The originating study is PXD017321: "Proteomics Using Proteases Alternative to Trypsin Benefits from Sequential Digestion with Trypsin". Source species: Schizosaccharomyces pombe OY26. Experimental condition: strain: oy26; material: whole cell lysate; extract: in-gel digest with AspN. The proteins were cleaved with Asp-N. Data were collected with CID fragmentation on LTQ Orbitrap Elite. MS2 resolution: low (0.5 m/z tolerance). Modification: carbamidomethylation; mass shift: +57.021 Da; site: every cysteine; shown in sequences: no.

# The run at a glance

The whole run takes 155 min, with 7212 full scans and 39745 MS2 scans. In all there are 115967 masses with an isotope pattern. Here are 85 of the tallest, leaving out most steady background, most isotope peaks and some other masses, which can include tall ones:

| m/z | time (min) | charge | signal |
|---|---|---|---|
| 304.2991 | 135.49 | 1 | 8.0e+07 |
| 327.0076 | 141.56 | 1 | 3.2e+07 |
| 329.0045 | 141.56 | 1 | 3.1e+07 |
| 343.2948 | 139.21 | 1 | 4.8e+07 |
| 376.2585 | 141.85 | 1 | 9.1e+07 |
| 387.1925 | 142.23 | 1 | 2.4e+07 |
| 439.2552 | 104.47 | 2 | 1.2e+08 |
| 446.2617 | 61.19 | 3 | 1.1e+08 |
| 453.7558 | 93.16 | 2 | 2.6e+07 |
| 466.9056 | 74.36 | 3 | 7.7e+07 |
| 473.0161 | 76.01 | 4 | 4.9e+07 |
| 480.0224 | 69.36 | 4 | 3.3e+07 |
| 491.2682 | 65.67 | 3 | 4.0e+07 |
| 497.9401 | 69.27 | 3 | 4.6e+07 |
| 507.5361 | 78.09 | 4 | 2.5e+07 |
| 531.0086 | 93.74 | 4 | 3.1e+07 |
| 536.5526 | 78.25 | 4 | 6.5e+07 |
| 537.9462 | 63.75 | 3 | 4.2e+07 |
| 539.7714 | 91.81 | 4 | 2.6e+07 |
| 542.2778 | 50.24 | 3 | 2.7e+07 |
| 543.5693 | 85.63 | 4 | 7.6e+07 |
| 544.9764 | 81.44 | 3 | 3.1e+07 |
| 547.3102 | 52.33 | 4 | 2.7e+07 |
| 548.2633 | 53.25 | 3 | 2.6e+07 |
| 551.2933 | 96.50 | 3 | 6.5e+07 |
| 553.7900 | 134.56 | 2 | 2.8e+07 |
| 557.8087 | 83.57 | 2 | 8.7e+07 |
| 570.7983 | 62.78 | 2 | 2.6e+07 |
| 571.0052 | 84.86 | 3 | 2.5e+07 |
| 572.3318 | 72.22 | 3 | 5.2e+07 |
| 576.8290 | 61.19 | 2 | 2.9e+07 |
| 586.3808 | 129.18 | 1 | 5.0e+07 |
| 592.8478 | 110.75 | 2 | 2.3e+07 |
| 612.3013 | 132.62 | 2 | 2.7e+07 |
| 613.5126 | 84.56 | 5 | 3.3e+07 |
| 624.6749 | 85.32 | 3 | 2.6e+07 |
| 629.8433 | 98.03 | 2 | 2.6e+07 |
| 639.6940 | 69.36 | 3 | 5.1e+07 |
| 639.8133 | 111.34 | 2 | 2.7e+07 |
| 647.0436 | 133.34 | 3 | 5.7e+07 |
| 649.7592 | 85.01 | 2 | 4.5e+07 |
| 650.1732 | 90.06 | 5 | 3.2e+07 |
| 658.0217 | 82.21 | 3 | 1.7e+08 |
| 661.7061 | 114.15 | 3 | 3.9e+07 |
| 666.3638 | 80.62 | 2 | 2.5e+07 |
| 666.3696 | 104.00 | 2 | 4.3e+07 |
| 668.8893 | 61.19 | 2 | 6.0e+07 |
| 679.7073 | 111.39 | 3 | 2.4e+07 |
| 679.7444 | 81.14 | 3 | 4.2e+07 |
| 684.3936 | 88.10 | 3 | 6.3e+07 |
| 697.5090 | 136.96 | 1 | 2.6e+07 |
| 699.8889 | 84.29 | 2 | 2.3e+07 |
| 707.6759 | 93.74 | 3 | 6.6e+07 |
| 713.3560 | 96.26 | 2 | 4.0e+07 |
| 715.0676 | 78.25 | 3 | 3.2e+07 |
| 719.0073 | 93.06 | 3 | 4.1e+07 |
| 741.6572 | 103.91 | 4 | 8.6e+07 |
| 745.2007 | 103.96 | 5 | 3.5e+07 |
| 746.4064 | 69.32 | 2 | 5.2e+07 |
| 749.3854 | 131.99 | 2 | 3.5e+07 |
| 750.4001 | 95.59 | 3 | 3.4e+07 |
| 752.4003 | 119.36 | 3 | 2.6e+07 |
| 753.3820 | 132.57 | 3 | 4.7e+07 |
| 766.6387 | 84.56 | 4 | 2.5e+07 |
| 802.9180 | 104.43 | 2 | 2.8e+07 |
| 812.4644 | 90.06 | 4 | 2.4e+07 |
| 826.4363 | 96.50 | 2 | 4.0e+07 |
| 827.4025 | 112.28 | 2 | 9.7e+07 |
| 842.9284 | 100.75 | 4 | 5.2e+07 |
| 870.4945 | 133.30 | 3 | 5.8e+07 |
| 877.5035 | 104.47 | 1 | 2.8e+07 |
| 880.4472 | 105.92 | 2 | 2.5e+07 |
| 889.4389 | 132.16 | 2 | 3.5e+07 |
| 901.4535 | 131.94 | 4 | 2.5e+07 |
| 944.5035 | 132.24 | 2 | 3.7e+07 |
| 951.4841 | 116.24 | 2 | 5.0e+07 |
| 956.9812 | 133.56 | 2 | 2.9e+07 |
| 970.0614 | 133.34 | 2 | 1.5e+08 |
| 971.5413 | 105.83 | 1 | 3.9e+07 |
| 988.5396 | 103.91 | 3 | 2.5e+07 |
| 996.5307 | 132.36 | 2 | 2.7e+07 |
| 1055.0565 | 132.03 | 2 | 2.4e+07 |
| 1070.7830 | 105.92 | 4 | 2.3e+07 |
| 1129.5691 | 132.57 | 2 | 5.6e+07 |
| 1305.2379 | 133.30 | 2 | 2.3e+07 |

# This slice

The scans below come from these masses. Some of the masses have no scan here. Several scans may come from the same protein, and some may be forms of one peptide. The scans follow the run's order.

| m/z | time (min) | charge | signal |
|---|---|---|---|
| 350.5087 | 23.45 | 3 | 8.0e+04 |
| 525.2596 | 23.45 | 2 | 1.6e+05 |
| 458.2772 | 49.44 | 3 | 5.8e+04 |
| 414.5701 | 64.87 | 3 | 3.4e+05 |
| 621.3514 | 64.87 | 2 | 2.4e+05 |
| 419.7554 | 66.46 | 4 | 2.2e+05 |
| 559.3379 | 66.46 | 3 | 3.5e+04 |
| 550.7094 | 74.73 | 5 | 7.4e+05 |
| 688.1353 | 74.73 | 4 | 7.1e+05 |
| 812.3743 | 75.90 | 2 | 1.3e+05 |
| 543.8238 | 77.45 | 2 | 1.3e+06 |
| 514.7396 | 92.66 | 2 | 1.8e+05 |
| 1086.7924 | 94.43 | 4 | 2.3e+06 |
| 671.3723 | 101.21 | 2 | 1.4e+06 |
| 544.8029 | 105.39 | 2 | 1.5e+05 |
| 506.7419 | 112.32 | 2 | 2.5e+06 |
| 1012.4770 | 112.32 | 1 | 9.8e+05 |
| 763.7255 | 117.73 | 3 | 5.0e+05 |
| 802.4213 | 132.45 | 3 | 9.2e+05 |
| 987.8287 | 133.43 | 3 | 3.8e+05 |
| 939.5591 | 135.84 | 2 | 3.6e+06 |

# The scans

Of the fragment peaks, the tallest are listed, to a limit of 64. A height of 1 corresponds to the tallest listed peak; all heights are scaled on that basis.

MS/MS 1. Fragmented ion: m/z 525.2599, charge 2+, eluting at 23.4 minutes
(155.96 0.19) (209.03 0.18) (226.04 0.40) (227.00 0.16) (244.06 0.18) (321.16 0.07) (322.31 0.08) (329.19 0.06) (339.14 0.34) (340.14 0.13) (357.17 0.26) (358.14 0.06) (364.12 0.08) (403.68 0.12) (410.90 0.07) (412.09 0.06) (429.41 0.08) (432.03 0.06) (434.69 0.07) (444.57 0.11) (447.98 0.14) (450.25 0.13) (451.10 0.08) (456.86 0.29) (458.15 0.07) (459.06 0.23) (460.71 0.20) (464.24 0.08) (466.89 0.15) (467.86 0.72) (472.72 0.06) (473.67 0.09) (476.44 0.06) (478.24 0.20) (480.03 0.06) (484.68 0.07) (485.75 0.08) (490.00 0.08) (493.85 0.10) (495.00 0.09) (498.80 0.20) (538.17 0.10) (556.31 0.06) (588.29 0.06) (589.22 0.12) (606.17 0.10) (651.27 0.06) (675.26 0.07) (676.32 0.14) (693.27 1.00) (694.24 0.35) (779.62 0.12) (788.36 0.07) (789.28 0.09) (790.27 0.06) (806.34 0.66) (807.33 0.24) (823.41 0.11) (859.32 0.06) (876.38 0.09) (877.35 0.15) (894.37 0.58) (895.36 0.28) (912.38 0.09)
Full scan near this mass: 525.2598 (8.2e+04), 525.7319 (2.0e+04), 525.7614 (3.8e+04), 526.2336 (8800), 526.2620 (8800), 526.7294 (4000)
Peak labels:
155.96  y1 +H
364.12  y3 +HA
478.24  y4 +N
606.17  y5 +Q
693.27  y6 +S
806.34  y7 +L
467.86  y8 2+ +K
244.06  b2 +DK
357.17  b3 +L
823.41  b7
894.37  b8 +A
209.03  y2-H2O
588.29  y5-H2O
589.22  y5-NH3
675.26  y6-H2O
788.36  y7-H2O
789.28  y7-NH3
226.04  b2-H2O
339.14  b3-H2O
876.38  b8-H2O
877.35  b8-NH3
329.19  a3
358.14  b3 M+1
694.24  y6 M+1
790.27  y7-NH3 M+1
807.33  y7 M+1
895.36  b8 M+1
Match: DKLSQNHAH
Estimated probability: 0.99
Competing matches: n/a

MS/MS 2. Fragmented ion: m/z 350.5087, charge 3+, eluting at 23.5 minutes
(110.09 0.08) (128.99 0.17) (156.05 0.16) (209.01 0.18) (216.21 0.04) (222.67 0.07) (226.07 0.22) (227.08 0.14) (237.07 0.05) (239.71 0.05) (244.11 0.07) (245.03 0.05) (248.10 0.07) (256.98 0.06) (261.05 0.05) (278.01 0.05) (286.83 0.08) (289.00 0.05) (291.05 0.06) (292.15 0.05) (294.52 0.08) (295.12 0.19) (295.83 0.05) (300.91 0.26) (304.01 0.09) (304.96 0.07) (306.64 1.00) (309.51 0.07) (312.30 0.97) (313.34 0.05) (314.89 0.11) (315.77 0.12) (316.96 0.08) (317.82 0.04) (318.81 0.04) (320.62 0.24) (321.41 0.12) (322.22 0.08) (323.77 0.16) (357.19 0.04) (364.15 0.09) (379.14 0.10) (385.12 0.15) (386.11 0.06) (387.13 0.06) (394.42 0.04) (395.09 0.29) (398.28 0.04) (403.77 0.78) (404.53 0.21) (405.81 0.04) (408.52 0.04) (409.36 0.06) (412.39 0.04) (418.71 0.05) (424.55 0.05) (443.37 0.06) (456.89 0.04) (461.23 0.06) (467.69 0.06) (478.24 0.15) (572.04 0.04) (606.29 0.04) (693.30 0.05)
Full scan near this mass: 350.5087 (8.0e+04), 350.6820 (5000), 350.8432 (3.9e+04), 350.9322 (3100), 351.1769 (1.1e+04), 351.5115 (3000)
The same neutral mass as scan 1, at another charge and at about the same time. The peaks in common include scan 1's b2, b3, y1, y3, y4, y5 and y6.
Peak labels:
156.05  y1 +H
364.15  y3 +HA
478.24  y4 +N
239.71  y4 2+
606.29  y5 +Q
304.01  y5 2+
693.30  y6 +S
403.77  y7 2+ +L
312.30  y8 3+ +K
244.11  b2 +DK
357.19  b3 +L
209.01  y2-H2O
216.21  a2
226.07  b2-H2O or y6-H2O 3+
110.09  immonium H
Match: DKLSQNHAH
Estimated probability: 0.99
Competing matches: n/a

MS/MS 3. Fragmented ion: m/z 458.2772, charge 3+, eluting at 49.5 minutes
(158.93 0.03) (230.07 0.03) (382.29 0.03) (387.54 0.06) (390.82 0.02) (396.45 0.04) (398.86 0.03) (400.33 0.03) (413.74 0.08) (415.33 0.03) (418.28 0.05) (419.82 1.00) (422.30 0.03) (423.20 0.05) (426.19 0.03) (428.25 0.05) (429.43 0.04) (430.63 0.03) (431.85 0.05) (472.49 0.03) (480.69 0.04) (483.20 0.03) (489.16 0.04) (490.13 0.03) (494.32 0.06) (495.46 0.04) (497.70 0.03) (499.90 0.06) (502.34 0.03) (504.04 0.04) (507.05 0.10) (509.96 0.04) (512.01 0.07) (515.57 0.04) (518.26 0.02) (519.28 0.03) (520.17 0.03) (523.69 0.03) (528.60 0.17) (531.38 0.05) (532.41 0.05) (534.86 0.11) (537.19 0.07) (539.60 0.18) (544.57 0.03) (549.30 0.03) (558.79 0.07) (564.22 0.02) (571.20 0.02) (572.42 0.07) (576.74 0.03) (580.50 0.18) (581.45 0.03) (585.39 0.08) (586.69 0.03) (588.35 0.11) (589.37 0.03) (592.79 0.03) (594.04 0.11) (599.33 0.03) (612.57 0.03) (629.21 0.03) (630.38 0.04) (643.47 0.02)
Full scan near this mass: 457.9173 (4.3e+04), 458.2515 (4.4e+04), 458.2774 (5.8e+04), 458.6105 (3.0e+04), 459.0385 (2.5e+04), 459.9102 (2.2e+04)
Peak labels:
418.28  y4
531.38  y5 +I
588.35  y6 +G
594.04  y12 2+
419.82  y13 3+ +A
528.60  b11 2+
589.37  y6 M+1
Match: DAAKAKSLGITKGL
Estimated probability: 0.99
Competing matches: n/a

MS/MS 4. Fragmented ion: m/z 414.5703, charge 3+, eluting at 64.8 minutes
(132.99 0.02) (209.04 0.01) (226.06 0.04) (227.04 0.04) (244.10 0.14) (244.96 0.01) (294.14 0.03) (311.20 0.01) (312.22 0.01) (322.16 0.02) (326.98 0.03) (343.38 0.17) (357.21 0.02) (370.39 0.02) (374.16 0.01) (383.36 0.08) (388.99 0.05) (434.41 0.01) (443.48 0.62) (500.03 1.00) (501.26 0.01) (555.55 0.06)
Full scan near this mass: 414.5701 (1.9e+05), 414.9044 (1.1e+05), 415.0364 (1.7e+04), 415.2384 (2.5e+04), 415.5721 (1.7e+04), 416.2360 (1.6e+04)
Peak labels:
343.38  y6 2+
443.48  y8 2+ +AE
500.03  y9 2+ +I
244.10  b2 +DQ
357.21  b3 +I
226.06  b2-H2O
Match: DQIAEARLRIG
Estimated probability: 0.90
Competing matches: n/a

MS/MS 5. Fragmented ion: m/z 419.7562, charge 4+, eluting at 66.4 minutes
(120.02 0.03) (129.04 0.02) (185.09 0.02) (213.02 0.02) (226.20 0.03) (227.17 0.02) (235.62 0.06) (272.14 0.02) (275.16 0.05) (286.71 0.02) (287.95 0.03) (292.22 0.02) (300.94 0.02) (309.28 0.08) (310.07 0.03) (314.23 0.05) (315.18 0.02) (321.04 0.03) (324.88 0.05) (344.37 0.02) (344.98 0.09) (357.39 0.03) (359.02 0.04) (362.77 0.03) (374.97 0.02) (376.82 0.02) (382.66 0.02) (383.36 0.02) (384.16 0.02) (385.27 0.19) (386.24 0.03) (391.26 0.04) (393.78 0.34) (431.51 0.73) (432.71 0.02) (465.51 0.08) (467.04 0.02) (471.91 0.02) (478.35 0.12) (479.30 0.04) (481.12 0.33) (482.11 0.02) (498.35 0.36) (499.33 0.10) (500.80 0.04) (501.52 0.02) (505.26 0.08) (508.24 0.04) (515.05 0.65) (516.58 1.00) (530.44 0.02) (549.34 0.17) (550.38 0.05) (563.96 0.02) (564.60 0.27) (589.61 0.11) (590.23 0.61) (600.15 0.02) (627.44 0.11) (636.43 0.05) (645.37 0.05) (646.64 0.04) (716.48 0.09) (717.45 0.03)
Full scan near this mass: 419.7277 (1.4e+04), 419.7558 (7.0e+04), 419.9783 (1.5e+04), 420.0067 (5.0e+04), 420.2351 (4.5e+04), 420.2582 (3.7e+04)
Peak labels:
226.20  y3 2+ +RLY
508.24  y4 +G
636.43  y5 +K
431.51  y7 2+ +PK
481.12  y8 2+ +V
516.58  y9 2+ +A
344.98  y9 3+
590.23  y10 2+ +F
393.78  y10 3+
646.64  y11 2+ +L
385.27  b3 +DRL
498.35  b4 +L
645.37  b5 +F
716.48  b6 +A
627.44  b5-H2O
120.02  immonium F
386.24  b3 M+1
499.33  b4 M+1
717.45  b6 M+1
Match: DRLLFAVPKKGRLY
Estimated probability: 0.99
Competing matches: n/a

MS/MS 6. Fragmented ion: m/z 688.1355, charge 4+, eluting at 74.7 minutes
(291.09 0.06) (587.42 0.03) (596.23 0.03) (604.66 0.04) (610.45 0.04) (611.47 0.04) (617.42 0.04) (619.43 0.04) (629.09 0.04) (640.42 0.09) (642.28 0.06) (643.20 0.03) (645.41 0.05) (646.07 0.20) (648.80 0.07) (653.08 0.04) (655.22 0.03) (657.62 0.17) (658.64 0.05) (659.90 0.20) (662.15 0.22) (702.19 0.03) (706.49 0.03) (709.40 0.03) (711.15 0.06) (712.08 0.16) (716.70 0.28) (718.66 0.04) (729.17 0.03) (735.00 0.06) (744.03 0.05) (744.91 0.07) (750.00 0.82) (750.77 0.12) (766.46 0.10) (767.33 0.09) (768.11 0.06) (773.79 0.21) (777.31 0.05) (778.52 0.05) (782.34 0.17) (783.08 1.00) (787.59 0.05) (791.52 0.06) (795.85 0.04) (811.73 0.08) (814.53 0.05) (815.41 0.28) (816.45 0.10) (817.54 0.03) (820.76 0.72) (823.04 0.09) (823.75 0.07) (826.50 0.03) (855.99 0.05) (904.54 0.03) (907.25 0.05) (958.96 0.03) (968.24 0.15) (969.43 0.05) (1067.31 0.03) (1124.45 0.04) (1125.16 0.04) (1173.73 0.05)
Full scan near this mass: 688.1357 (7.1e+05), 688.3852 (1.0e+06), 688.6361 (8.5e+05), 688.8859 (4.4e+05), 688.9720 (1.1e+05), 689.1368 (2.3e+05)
Peak labels:
968.24  y17 2+
646.07  y17 3+
1067.31  b18 2+
712.08  b18 3+
1124.45  b19 2+ +N
750.00  b19 3+
783.08  b20 3+ +V
716.70  y7 or b6
820.76  b21 3+ or b14-H2O 2+
Match: DRLLFAVPKKGRLYESCVNVLKGS
Estimated probability: 0.90
Competing matches: n/a

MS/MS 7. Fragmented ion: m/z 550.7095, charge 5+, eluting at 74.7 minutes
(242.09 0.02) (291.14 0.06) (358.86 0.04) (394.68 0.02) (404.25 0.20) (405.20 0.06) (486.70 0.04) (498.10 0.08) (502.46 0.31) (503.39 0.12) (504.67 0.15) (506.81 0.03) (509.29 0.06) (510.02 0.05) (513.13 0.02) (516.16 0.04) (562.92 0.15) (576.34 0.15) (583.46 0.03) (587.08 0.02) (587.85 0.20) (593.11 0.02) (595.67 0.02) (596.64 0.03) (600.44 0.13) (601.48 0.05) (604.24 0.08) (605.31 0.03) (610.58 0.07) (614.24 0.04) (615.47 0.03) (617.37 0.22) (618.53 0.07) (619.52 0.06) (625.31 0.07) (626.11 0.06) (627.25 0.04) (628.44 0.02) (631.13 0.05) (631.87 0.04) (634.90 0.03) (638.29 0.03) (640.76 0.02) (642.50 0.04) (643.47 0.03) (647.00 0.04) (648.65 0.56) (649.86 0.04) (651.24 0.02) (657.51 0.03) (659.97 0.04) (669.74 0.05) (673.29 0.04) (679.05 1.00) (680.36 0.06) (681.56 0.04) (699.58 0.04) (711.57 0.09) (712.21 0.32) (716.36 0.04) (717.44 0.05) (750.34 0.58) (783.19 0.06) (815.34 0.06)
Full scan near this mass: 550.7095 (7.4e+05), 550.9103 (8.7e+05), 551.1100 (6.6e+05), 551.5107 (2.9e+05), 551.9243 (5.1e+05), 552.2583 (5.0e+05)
Peak labels:
291.14  y3 +KGS
404.25  y4 +L
617.37  y6 +NV
712.21  b18 3+
600.44  y6-NH3
679.05  y18 3+ or b17 3+
405.20  y4 M+1
601.48  y6-NH3 M+1
618.53  y6 M+1
Match: DRLLFAVPKKGRLYESCVNVLKGS
Estimated probability: 0.99
Competing matches: n/a

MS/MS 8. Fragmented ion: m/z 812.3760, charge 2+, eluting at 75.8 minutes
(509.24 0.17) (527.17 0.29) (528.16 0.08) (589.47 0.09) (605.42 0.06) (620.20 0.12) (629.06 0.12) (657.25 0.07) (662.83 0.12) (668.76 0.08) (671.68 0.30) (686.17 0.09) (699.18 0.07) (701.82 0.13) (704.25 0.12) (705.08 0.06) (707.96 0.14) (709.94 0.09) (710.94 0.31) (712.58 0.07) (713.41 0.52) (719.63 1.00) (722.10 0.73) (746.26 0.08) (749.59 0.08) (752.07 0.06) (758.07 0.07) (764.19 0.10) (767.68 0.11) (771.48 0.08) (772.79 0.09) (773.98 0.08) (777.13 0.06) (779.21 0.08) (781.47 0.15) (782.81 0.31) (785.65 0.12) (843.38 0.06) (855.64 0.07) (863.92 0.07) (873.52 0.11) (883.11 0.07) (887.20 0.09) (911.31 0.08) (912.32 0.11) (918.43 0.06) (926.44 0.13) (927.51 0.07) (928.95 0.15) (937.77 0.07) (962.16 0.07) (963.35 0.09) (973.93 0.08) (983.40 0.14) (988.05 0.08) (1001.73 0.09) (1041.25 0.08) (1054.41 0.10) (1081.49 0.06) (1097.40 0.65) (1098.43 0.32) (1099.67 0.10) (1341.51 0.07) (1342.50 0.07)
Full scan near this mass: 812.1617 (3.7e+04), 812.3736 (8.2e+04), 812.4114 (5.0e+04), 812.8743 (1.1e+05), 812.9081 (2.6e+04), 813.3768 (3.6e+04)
Peak labels:
527.17  y4
926.44  y7 +REN
1054.41  y8 +Q
719.63  y12 2+
983.40  b9
1097.40  b10 +N
1341.51  b12 +PF
671.68  b12 2+
722.10  b13 2+ +T
509.24  y4-H2O
528.16  y4 M+1
927.51  y7 M+1
1098.43  b10 M+1
1342.50  b12 M+1
Match: DAPNTAQRENPFTY
Estimated probability: 0.99
Competing matches: n/a

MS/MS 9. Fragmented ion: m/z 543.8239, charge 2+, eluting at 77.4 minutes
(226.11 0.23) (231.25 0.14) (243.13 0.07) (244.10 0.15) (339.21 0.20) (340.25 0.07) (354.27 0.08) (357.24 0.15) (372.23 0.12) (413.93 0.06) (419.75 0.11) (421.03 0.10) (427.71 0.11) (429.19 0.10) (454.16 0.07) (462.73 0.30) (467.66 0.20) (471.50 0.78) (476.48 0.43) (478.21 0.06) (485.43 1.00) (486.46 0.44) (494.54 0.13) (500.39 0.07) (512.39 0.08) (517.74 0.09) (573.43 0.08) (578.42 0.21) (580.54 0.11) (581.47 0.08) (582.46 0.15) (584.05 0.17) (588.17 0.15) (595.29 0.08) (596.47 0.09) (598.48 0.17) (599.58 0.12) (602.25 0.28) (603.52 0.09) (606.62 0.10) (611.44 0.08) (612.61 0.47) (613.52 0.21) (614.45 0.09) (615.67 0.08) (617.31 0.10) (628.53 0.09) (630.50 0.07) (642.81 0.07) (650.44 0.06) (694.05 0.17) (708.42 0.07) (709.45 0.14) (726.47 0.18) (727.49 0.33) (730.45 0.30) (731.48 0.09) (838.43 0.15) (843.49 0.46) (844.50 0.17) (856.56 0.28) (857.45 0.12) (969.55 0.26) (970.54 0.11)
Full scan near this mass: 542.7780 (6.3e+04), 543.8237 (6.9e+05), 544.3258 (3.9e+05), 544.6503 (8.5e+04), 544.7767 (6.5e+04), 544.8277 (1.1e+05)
Peak labels:
231.25  y2 +LV
602.25  y5 +IEE
730.45  y6 +K
843.49  y7 +L
244.10  b2 +DK
357.24  b3 +L
243.13  b4 2+ +K
598.48  b5 +I
727.49  b6 +E
856.56  b7 +E
969.55  b8 +L
226.11  b2-H2O
339.21  b3-H2O
709.45  b6-H2O
838.43  b7-H2O
485.43  b4 or b8 2+
731.48  y6 M+1
844.50  y7 M+1
857.45  b7 M+1
970.54  b8 M+1
Match: DKLKIEELV
Estimated probability: 0.99
Competing matches: n/a

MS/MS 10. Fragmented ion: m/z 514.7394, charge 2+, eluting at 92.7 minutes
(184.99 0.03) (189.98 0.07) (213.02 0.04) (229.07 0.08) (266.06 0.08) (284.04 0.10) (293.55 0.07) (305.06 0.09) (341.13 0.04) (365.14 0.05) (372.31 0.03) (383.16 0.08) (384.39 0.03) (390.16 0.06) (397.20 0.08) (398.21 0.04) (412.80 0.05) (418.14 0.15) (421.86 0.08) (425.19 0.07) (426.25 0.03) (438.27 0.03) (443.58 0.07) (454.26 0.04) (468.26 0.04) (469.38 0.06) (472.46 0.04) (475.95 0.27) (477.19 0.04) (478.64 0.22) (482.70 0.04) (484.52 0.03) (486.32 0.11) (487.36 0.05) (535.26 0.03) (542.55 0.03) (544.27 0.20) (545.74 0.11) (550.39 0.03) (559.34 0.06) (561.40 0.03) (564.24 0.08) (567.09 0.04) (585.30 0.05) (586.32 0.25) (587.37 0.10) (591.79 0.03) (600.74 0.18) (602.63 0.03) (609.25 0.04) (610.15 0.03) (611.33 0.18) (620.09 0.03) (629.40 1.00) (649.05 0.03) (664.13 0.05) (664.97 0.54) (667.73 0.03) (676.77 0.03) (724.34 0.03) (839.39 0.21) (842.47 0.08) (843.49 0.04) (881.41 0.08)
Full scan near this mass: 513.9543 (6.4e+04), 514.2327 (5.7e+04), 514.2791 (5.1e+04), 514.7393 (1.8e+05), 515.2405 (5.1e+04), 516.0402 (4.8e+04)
Peak labels:
398.21  y3 +HLE
611.33  y5 +VN
724.34  y6 +L
839.39  y7 +D
189.98  b1 +(ac)-M(ox)
305.06  b2 +D
418.14  b3 +L
881.41  b7
390.16  a3
Match: (ac)-M(ox)DLVNHLE
Estimated probability: 0.90
Competing matches: n/a

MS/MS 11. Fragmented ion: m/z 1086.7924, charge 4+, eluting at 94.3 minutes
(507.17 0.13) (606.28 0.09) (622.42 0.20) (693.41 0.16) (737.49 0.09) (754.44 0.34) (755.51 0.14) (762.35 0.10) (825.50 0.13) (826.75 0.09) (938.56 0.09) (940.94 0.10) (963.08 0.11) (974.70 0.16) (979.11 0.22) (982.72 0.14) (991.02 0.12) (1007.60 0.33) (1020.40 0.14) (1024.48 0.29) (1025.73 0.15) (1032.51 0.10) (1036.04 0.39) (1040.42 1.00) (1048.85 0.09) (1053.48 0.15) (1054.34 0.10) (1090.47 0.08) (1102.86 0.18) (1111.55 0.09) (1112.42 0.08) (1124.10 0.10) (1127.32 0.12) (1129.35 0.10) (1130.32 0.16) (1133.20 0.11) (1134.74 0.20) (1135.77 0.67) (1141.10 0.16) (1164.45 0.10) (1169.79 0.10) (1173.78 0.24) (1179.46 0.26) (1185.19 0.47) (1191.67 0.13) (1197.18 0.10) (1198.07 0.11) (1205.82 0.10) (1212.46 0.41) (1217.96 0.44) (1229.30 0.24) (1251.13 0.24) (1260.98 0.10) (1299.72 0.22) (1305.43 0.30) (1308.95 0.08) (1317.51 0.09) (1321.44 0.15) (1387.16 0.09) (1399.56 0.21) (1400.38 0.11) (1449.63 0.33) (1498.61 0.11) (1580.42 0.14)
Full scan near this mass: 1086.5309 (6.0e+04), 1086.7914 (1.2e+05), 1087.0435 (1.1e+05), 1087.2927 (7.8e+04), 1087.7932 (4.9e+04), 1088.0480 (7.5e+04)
Peak labels: -
Match: no reliable match

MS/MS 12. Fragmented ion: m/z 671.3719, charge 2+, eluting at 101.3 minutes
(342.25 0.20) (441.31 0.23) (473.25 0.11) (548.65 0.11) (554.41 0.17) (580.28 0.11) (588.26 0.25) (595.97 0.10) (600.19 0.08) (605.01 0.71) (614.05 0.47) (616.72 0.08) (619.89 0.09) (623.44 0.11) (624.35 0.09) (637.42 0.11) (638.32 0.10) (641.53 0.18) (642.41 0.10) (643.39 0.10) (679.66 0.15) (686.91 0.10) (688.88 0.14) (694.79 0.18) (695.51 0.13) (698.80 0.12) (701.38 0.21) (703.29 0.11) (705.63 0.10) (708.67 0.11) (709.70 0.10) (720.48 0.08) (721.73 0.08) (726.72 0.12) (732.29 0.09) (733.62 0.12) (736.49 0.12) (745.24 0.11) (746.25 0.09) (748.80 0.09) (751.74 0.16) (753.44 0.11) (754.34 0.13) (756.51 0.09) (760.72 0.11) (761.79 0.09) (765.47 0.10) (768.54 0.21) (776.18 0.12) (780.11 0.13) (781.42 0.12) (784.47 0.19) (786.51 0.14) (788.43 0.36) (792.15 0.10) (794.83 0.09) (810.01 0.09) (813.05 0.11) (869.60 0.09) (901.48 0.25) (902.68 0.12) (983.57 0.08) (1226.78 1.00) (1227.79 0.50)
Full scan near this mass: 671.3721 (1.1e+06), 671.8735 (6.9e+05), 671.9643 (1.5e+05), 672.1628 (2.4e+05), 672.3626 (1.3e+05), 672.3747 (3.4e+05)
Peak labels:
473.25  y4
588.26  y5 +D
701.38  y6 +I
788.43  y7 +S
901.48  y8 +L
1226.78  y11 +ILV
342.25  b3 +DIL
441.31  b4 +V
554.41  b5 +L
641.53  b6 +S
869.60  b8 +ID
983.57  b9 +N
623.44  b6-H2O
736.49  b7-H2O
605.01  y11-H2O 2+ or b11-H2O 2+
614.05  y11 2+ or b11 2+
642.41  b6 M+1
902.68  y8 M+1
1227.79  y11 M+1
Match: DILVLSIDNSRP
Estimated probability: 0.99
Competing matches: n/a

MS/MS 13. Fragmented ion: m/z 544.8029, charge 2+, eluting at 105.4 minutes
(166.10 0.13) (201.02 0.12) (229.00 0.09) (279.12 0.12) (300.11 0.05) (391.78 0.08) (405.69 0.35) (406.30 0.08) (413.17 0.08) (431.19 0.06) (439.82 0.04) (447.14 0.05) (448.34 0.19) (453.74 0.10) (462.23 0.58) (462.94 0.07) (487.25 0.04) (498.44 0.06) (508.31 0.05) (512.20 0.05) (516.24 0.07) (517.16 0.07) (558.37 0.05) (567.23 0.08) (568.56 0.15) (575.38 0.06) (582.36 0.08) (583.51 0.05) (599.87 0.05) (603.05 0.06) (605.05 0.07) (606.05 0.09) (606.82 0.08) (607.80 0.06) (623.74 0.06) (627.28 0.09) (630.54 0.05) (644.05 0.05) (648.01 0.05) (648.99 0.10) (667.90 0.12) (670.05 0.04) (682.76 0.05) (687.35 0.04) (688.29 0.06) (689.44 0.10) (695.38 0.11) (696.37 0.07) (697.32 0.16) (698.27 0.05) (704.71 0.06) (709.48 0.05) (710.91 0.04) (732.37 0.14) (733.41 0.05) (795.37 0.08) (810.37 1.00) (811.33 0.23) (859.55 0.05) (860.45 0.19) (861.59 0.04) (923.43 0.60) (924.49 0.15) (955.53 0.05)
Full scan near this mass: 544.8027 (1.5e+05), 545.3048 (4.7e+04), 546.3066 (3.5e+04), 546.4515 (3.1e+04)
Peak labels:
166.10  y1 +F
279.12  y2 +L
732.37  y6
860.45  y7 +K
487.25  y8 2+ +I
229.00  b2 +DI
697.32  b6
810.37  b7 +L
405.69  b7 2+
923.43  b8 +L
462.23  b8 2+
955.53  y8-H2O
201.02  a2
698.27  b6 M+1
733.41  y6 M+1
811.33  b7 M+1
861.59  y7 M+1
924.49  b8 M+1
Match: DIKPENLLF
Estimated probability: 0.85
Competing matches: DLKPENILF (0.15)

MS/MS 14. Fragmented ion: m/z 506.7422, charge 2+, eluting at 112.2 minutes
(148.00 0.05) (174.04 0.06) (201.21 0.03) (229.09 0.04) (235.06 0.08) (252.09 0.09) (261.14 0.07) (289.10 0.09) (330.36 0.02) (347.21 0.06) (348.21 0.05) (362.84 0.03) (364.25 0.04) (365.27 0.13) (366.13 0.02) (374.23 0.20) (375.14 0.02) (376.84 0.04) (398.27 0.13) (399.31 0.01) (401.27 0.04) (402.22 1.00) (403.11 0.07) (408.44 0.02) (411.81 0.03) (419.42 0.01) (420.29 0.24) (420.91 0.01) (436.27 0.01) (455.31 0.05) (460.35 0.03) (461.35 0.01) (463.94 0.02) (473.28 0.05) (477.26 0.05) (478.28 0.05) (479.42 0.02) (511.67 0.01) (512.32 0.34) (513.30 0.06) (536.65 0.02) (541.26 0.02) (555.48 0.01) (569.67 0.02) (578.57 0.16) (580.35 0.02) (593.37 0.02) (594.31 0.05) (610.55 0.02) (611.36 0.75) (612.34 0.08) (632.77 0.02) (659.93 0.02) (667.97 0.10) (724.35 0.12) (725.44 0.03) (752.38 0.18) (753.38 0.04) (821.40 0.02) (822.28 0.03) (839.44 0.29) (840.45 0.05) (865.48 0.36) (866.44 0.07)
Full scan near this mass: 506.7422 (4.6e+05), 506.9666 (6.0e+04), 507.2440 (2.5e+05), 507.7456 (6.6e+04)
Compared with scan 10, this peptide measures about 15.99 Da lighter. Shared peaks include that scan's y3, y5, y6 and y7. Moved by the same mass: scan 10's b1 to 174.04, b2 to 289.10, b3 to 402.22, b7 to 865.48.
Peak labels:
148.00  y1 +E
398.27  y3 +HL
512.32  y4 +N
611.36  y5 +V
724.35  y6 +L
362.84  y6 2+
839.44  y7 +D
420.29  y7 2+
174.04  b1 +(ac)-M
289.10  b2 +D
402.22  b3 +L
752.38  b6 +VNH
865.48  b7 +L
593.37  y5-H2O
594.31  y5-NH3
821.40  y7-H2O
374.23  a3
473.28  a4
399.31  y3 M+1
403.11  b3 M+1
513.30  y4 M+1
612.34  y5 M+1
725.44  y6 M+1
753.38  b6 M+1
840.45  y7 M+1
866.44  b7 M+1
Match: (ac)-MDLVNHLE
Estimated probability: 0.99
Competing matches: n/a

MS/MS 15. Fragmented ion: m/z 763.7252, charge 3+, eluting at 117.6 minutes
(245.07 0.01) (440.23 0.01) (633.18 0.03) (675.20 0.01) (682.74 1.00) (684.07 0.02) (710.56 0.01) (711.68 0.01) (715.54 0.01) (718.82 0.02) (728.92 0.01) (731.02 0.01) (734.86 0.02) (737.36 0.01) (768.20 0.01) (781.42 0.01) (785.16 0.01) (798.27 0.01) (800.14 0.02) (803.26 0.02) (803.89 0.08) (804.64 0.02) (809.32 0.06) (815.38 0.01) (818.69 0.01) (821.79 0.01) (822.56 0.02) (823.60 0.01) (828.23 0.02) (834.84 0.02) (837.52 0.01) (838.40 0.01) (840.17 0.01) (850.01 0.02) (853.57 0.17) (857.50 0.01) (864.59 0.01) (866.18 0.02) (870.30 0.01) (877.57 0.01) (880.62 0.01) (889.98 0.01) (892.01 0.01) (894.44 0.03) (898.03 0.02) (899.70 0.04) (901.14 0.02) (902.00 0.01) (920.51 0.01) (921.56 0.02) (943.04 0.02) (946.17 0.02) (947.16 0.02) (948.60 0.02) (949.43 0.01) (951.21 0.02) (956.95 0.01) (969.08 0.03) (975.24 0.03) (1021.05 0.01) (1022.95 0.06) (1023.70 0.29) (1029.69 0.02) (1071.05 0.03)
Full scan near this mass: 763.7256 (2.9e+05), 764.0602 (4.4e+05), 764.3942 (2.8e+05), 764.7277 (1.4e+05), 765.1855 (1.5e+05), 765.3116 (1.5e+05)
Peak labels:
803.89  y15 2+
946.17  y17 2+ +WV
1022.95  y19 2+ +PG
682.74  y19 3+
684.07  b6
1071.05  b20 2+
Match: DEPGWVAVSSMVVKKEVAQVM
Estimated probability: 0.90
Competing matches: n/a

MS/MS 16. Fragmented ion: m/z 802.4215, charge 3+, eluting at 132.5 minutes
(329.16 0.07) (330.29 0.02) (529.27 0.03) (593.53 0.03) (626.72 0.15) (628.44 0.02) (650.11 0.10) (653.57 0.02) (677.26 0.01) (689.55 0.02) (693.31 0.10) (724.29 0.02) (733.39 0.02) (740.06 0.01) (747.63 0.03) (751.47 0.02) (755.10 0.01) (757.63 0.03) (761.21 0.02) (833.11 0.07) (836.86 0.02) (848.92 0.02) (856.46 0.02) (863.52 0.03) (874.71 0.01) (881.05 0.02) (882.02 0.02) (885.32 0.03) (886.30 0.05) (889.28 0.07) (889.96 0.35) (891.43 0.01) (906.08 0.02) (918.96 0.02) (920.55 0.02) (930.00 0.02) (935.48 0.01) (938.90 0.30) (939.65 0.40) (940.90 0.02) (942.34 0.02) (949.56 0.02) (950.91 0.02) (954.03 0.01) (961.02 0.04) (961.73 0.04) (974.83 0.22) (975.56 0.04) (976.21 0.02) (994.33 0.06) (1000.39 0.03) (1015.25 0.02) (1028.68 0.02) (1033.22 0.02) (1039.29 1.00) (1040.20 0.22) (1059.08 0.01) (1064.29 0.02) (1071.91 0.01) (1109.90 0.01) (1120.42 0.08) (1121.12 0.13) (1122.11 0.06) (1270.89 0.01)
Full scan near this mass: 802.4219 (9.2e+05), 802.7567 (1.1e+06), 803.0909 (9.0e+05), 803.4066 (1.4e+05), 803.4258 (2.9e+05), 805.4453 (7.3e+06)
Peak labels:
529.27  y4
975.56  y16 2+
833.11  b14 2+
889.96  b15 2+ +L
938.90  b16 2+ +V
626.72  b16 3+
974.83  b17 2+ +A
650.11  b17 3+
1039.29  b18 2+ +E
693.31  b18 3+
920.55  b8-H2O
Match: DQLVGRRIVTSFEYLVAEYF
Estimated probability: 0.99
Competing matches: n/a

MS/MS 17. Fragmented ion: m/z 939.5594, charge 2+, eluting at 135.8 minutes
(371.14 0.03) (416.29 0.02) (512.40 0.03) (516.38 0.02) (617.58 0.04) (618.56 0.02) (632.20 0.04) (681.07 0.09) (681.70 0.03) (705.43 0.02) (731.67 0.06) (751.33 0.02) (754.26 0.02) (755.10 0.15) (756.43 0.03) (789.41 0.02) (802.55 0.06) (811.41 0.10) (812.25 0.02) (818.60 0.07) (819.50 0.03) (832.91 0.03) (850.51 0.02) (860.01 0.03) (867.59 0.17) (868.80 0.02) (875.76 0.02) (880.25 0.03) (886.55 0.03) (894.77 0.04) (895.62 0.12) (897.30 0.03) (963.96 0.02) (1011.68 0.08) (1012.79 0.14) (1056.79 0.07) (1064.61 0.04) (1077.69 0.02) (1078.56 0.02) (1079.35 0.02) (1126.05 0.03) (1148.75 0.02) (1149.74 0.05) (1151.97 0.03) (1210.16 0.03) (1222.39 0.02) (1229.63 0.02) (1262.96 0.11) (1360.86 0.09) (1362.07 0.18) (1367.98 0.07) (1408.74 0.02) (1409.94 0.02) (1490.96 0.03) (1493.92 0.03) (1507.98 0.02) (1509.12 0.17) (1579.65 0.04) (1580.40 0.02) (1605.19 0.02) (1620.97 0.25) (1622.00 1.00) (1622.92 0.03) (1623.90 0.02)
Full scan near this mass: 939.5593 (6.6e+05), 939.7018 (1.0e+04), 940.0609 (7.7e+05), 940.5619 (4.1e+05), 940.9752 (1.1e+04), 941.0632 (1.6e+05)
Peak labels:
371.14  y4
1011.68  y10
512.40  b5
867.59  b8 +QNL
1077.69  b10 +PI
1148.75  b11 +A
1360.86  b13 +LV
1507.98  b14 +F
1620.97  b15 +L
850.51  b8-NH3
1490.96  b14-NH3
Match: DIALVQNLPIALVFLPAA
Estimated probability: 0.90
Competing matches: n/a

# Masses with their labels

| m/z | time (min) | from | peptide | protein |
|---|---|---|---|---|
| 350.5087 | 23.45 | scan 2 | DKLSQNHAH | his1 |
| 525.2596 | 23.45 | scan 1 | DKLSQNHAH | his1 |
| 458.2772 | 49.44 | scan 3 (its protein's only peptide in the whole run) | DAAKAKSLGITKGL | trz1 (rests on one peptide) |
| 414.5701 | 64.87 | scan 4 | DQIAEARLRIG | his1 |
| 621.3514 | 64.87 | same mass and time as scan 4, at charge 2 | DQIAEARLRIG | his1 |
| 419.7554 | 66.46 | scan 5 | DRLLFAVPKKGRLY | his1 |
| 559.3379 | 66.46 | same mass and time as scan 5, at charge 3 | DRLLFAVPKKGRLY | his1 |
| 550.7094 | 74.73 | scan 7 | DRLLFAVPKKGRLYESCVNVLKGS | his1 |
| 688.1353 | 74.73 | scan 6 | DRLLFAVPKKGRLYESCVNVLKGS | his1 |
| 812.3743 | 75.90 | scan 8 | DAPNTAQRENPFTY | srk1 |
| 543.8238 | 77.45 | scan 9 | DKLKIEELV | his1 |
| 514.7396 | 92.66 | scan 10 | (ac)-M(ox)DLVNHLE | his1 |
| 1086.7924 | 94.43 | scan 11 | no label | - |
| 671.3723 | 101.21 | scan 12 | DILVLSIDNSRP | his1 |
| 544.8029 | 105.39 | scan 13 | DIKPENLLF | srk1 (or a close relative) |
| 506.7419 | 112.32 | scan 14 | (ac)-MDLVNHLE | his1 |
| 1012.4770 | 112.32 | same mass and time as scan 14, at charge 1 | (ac)-MDLVNHLE | his1 |
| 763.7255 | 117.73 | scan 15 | DEPGWVAVSSMVVKKEVAQVM | his1 |
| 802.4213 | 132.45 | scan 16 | DQLVGRRIVTSFEYLVAEYF | his1 |
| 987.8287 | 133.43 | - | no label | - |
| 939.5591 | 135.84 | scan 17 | DIALVQNLPIALVFLPAA | his1 |

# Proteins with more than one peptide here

- Scans 1, 2, 4, 5, 6, 7, 9, 10, 12, 14, 15, 16 and 17: 10 peptides of ATP phosphoribosyltransferase (his1, P40373). These scans cover residues 1-32, 43-60, 79-98, 121-140 and 269-310 of its 310 residues.
- Scans 8 and 13: 2 peptides of Serine/threonine-protein kinase srk1 (srk1, O94547). These scans cover residues 257-265 and 433-446 of its 580 residues. 1 of the peptides could also come from a close relative.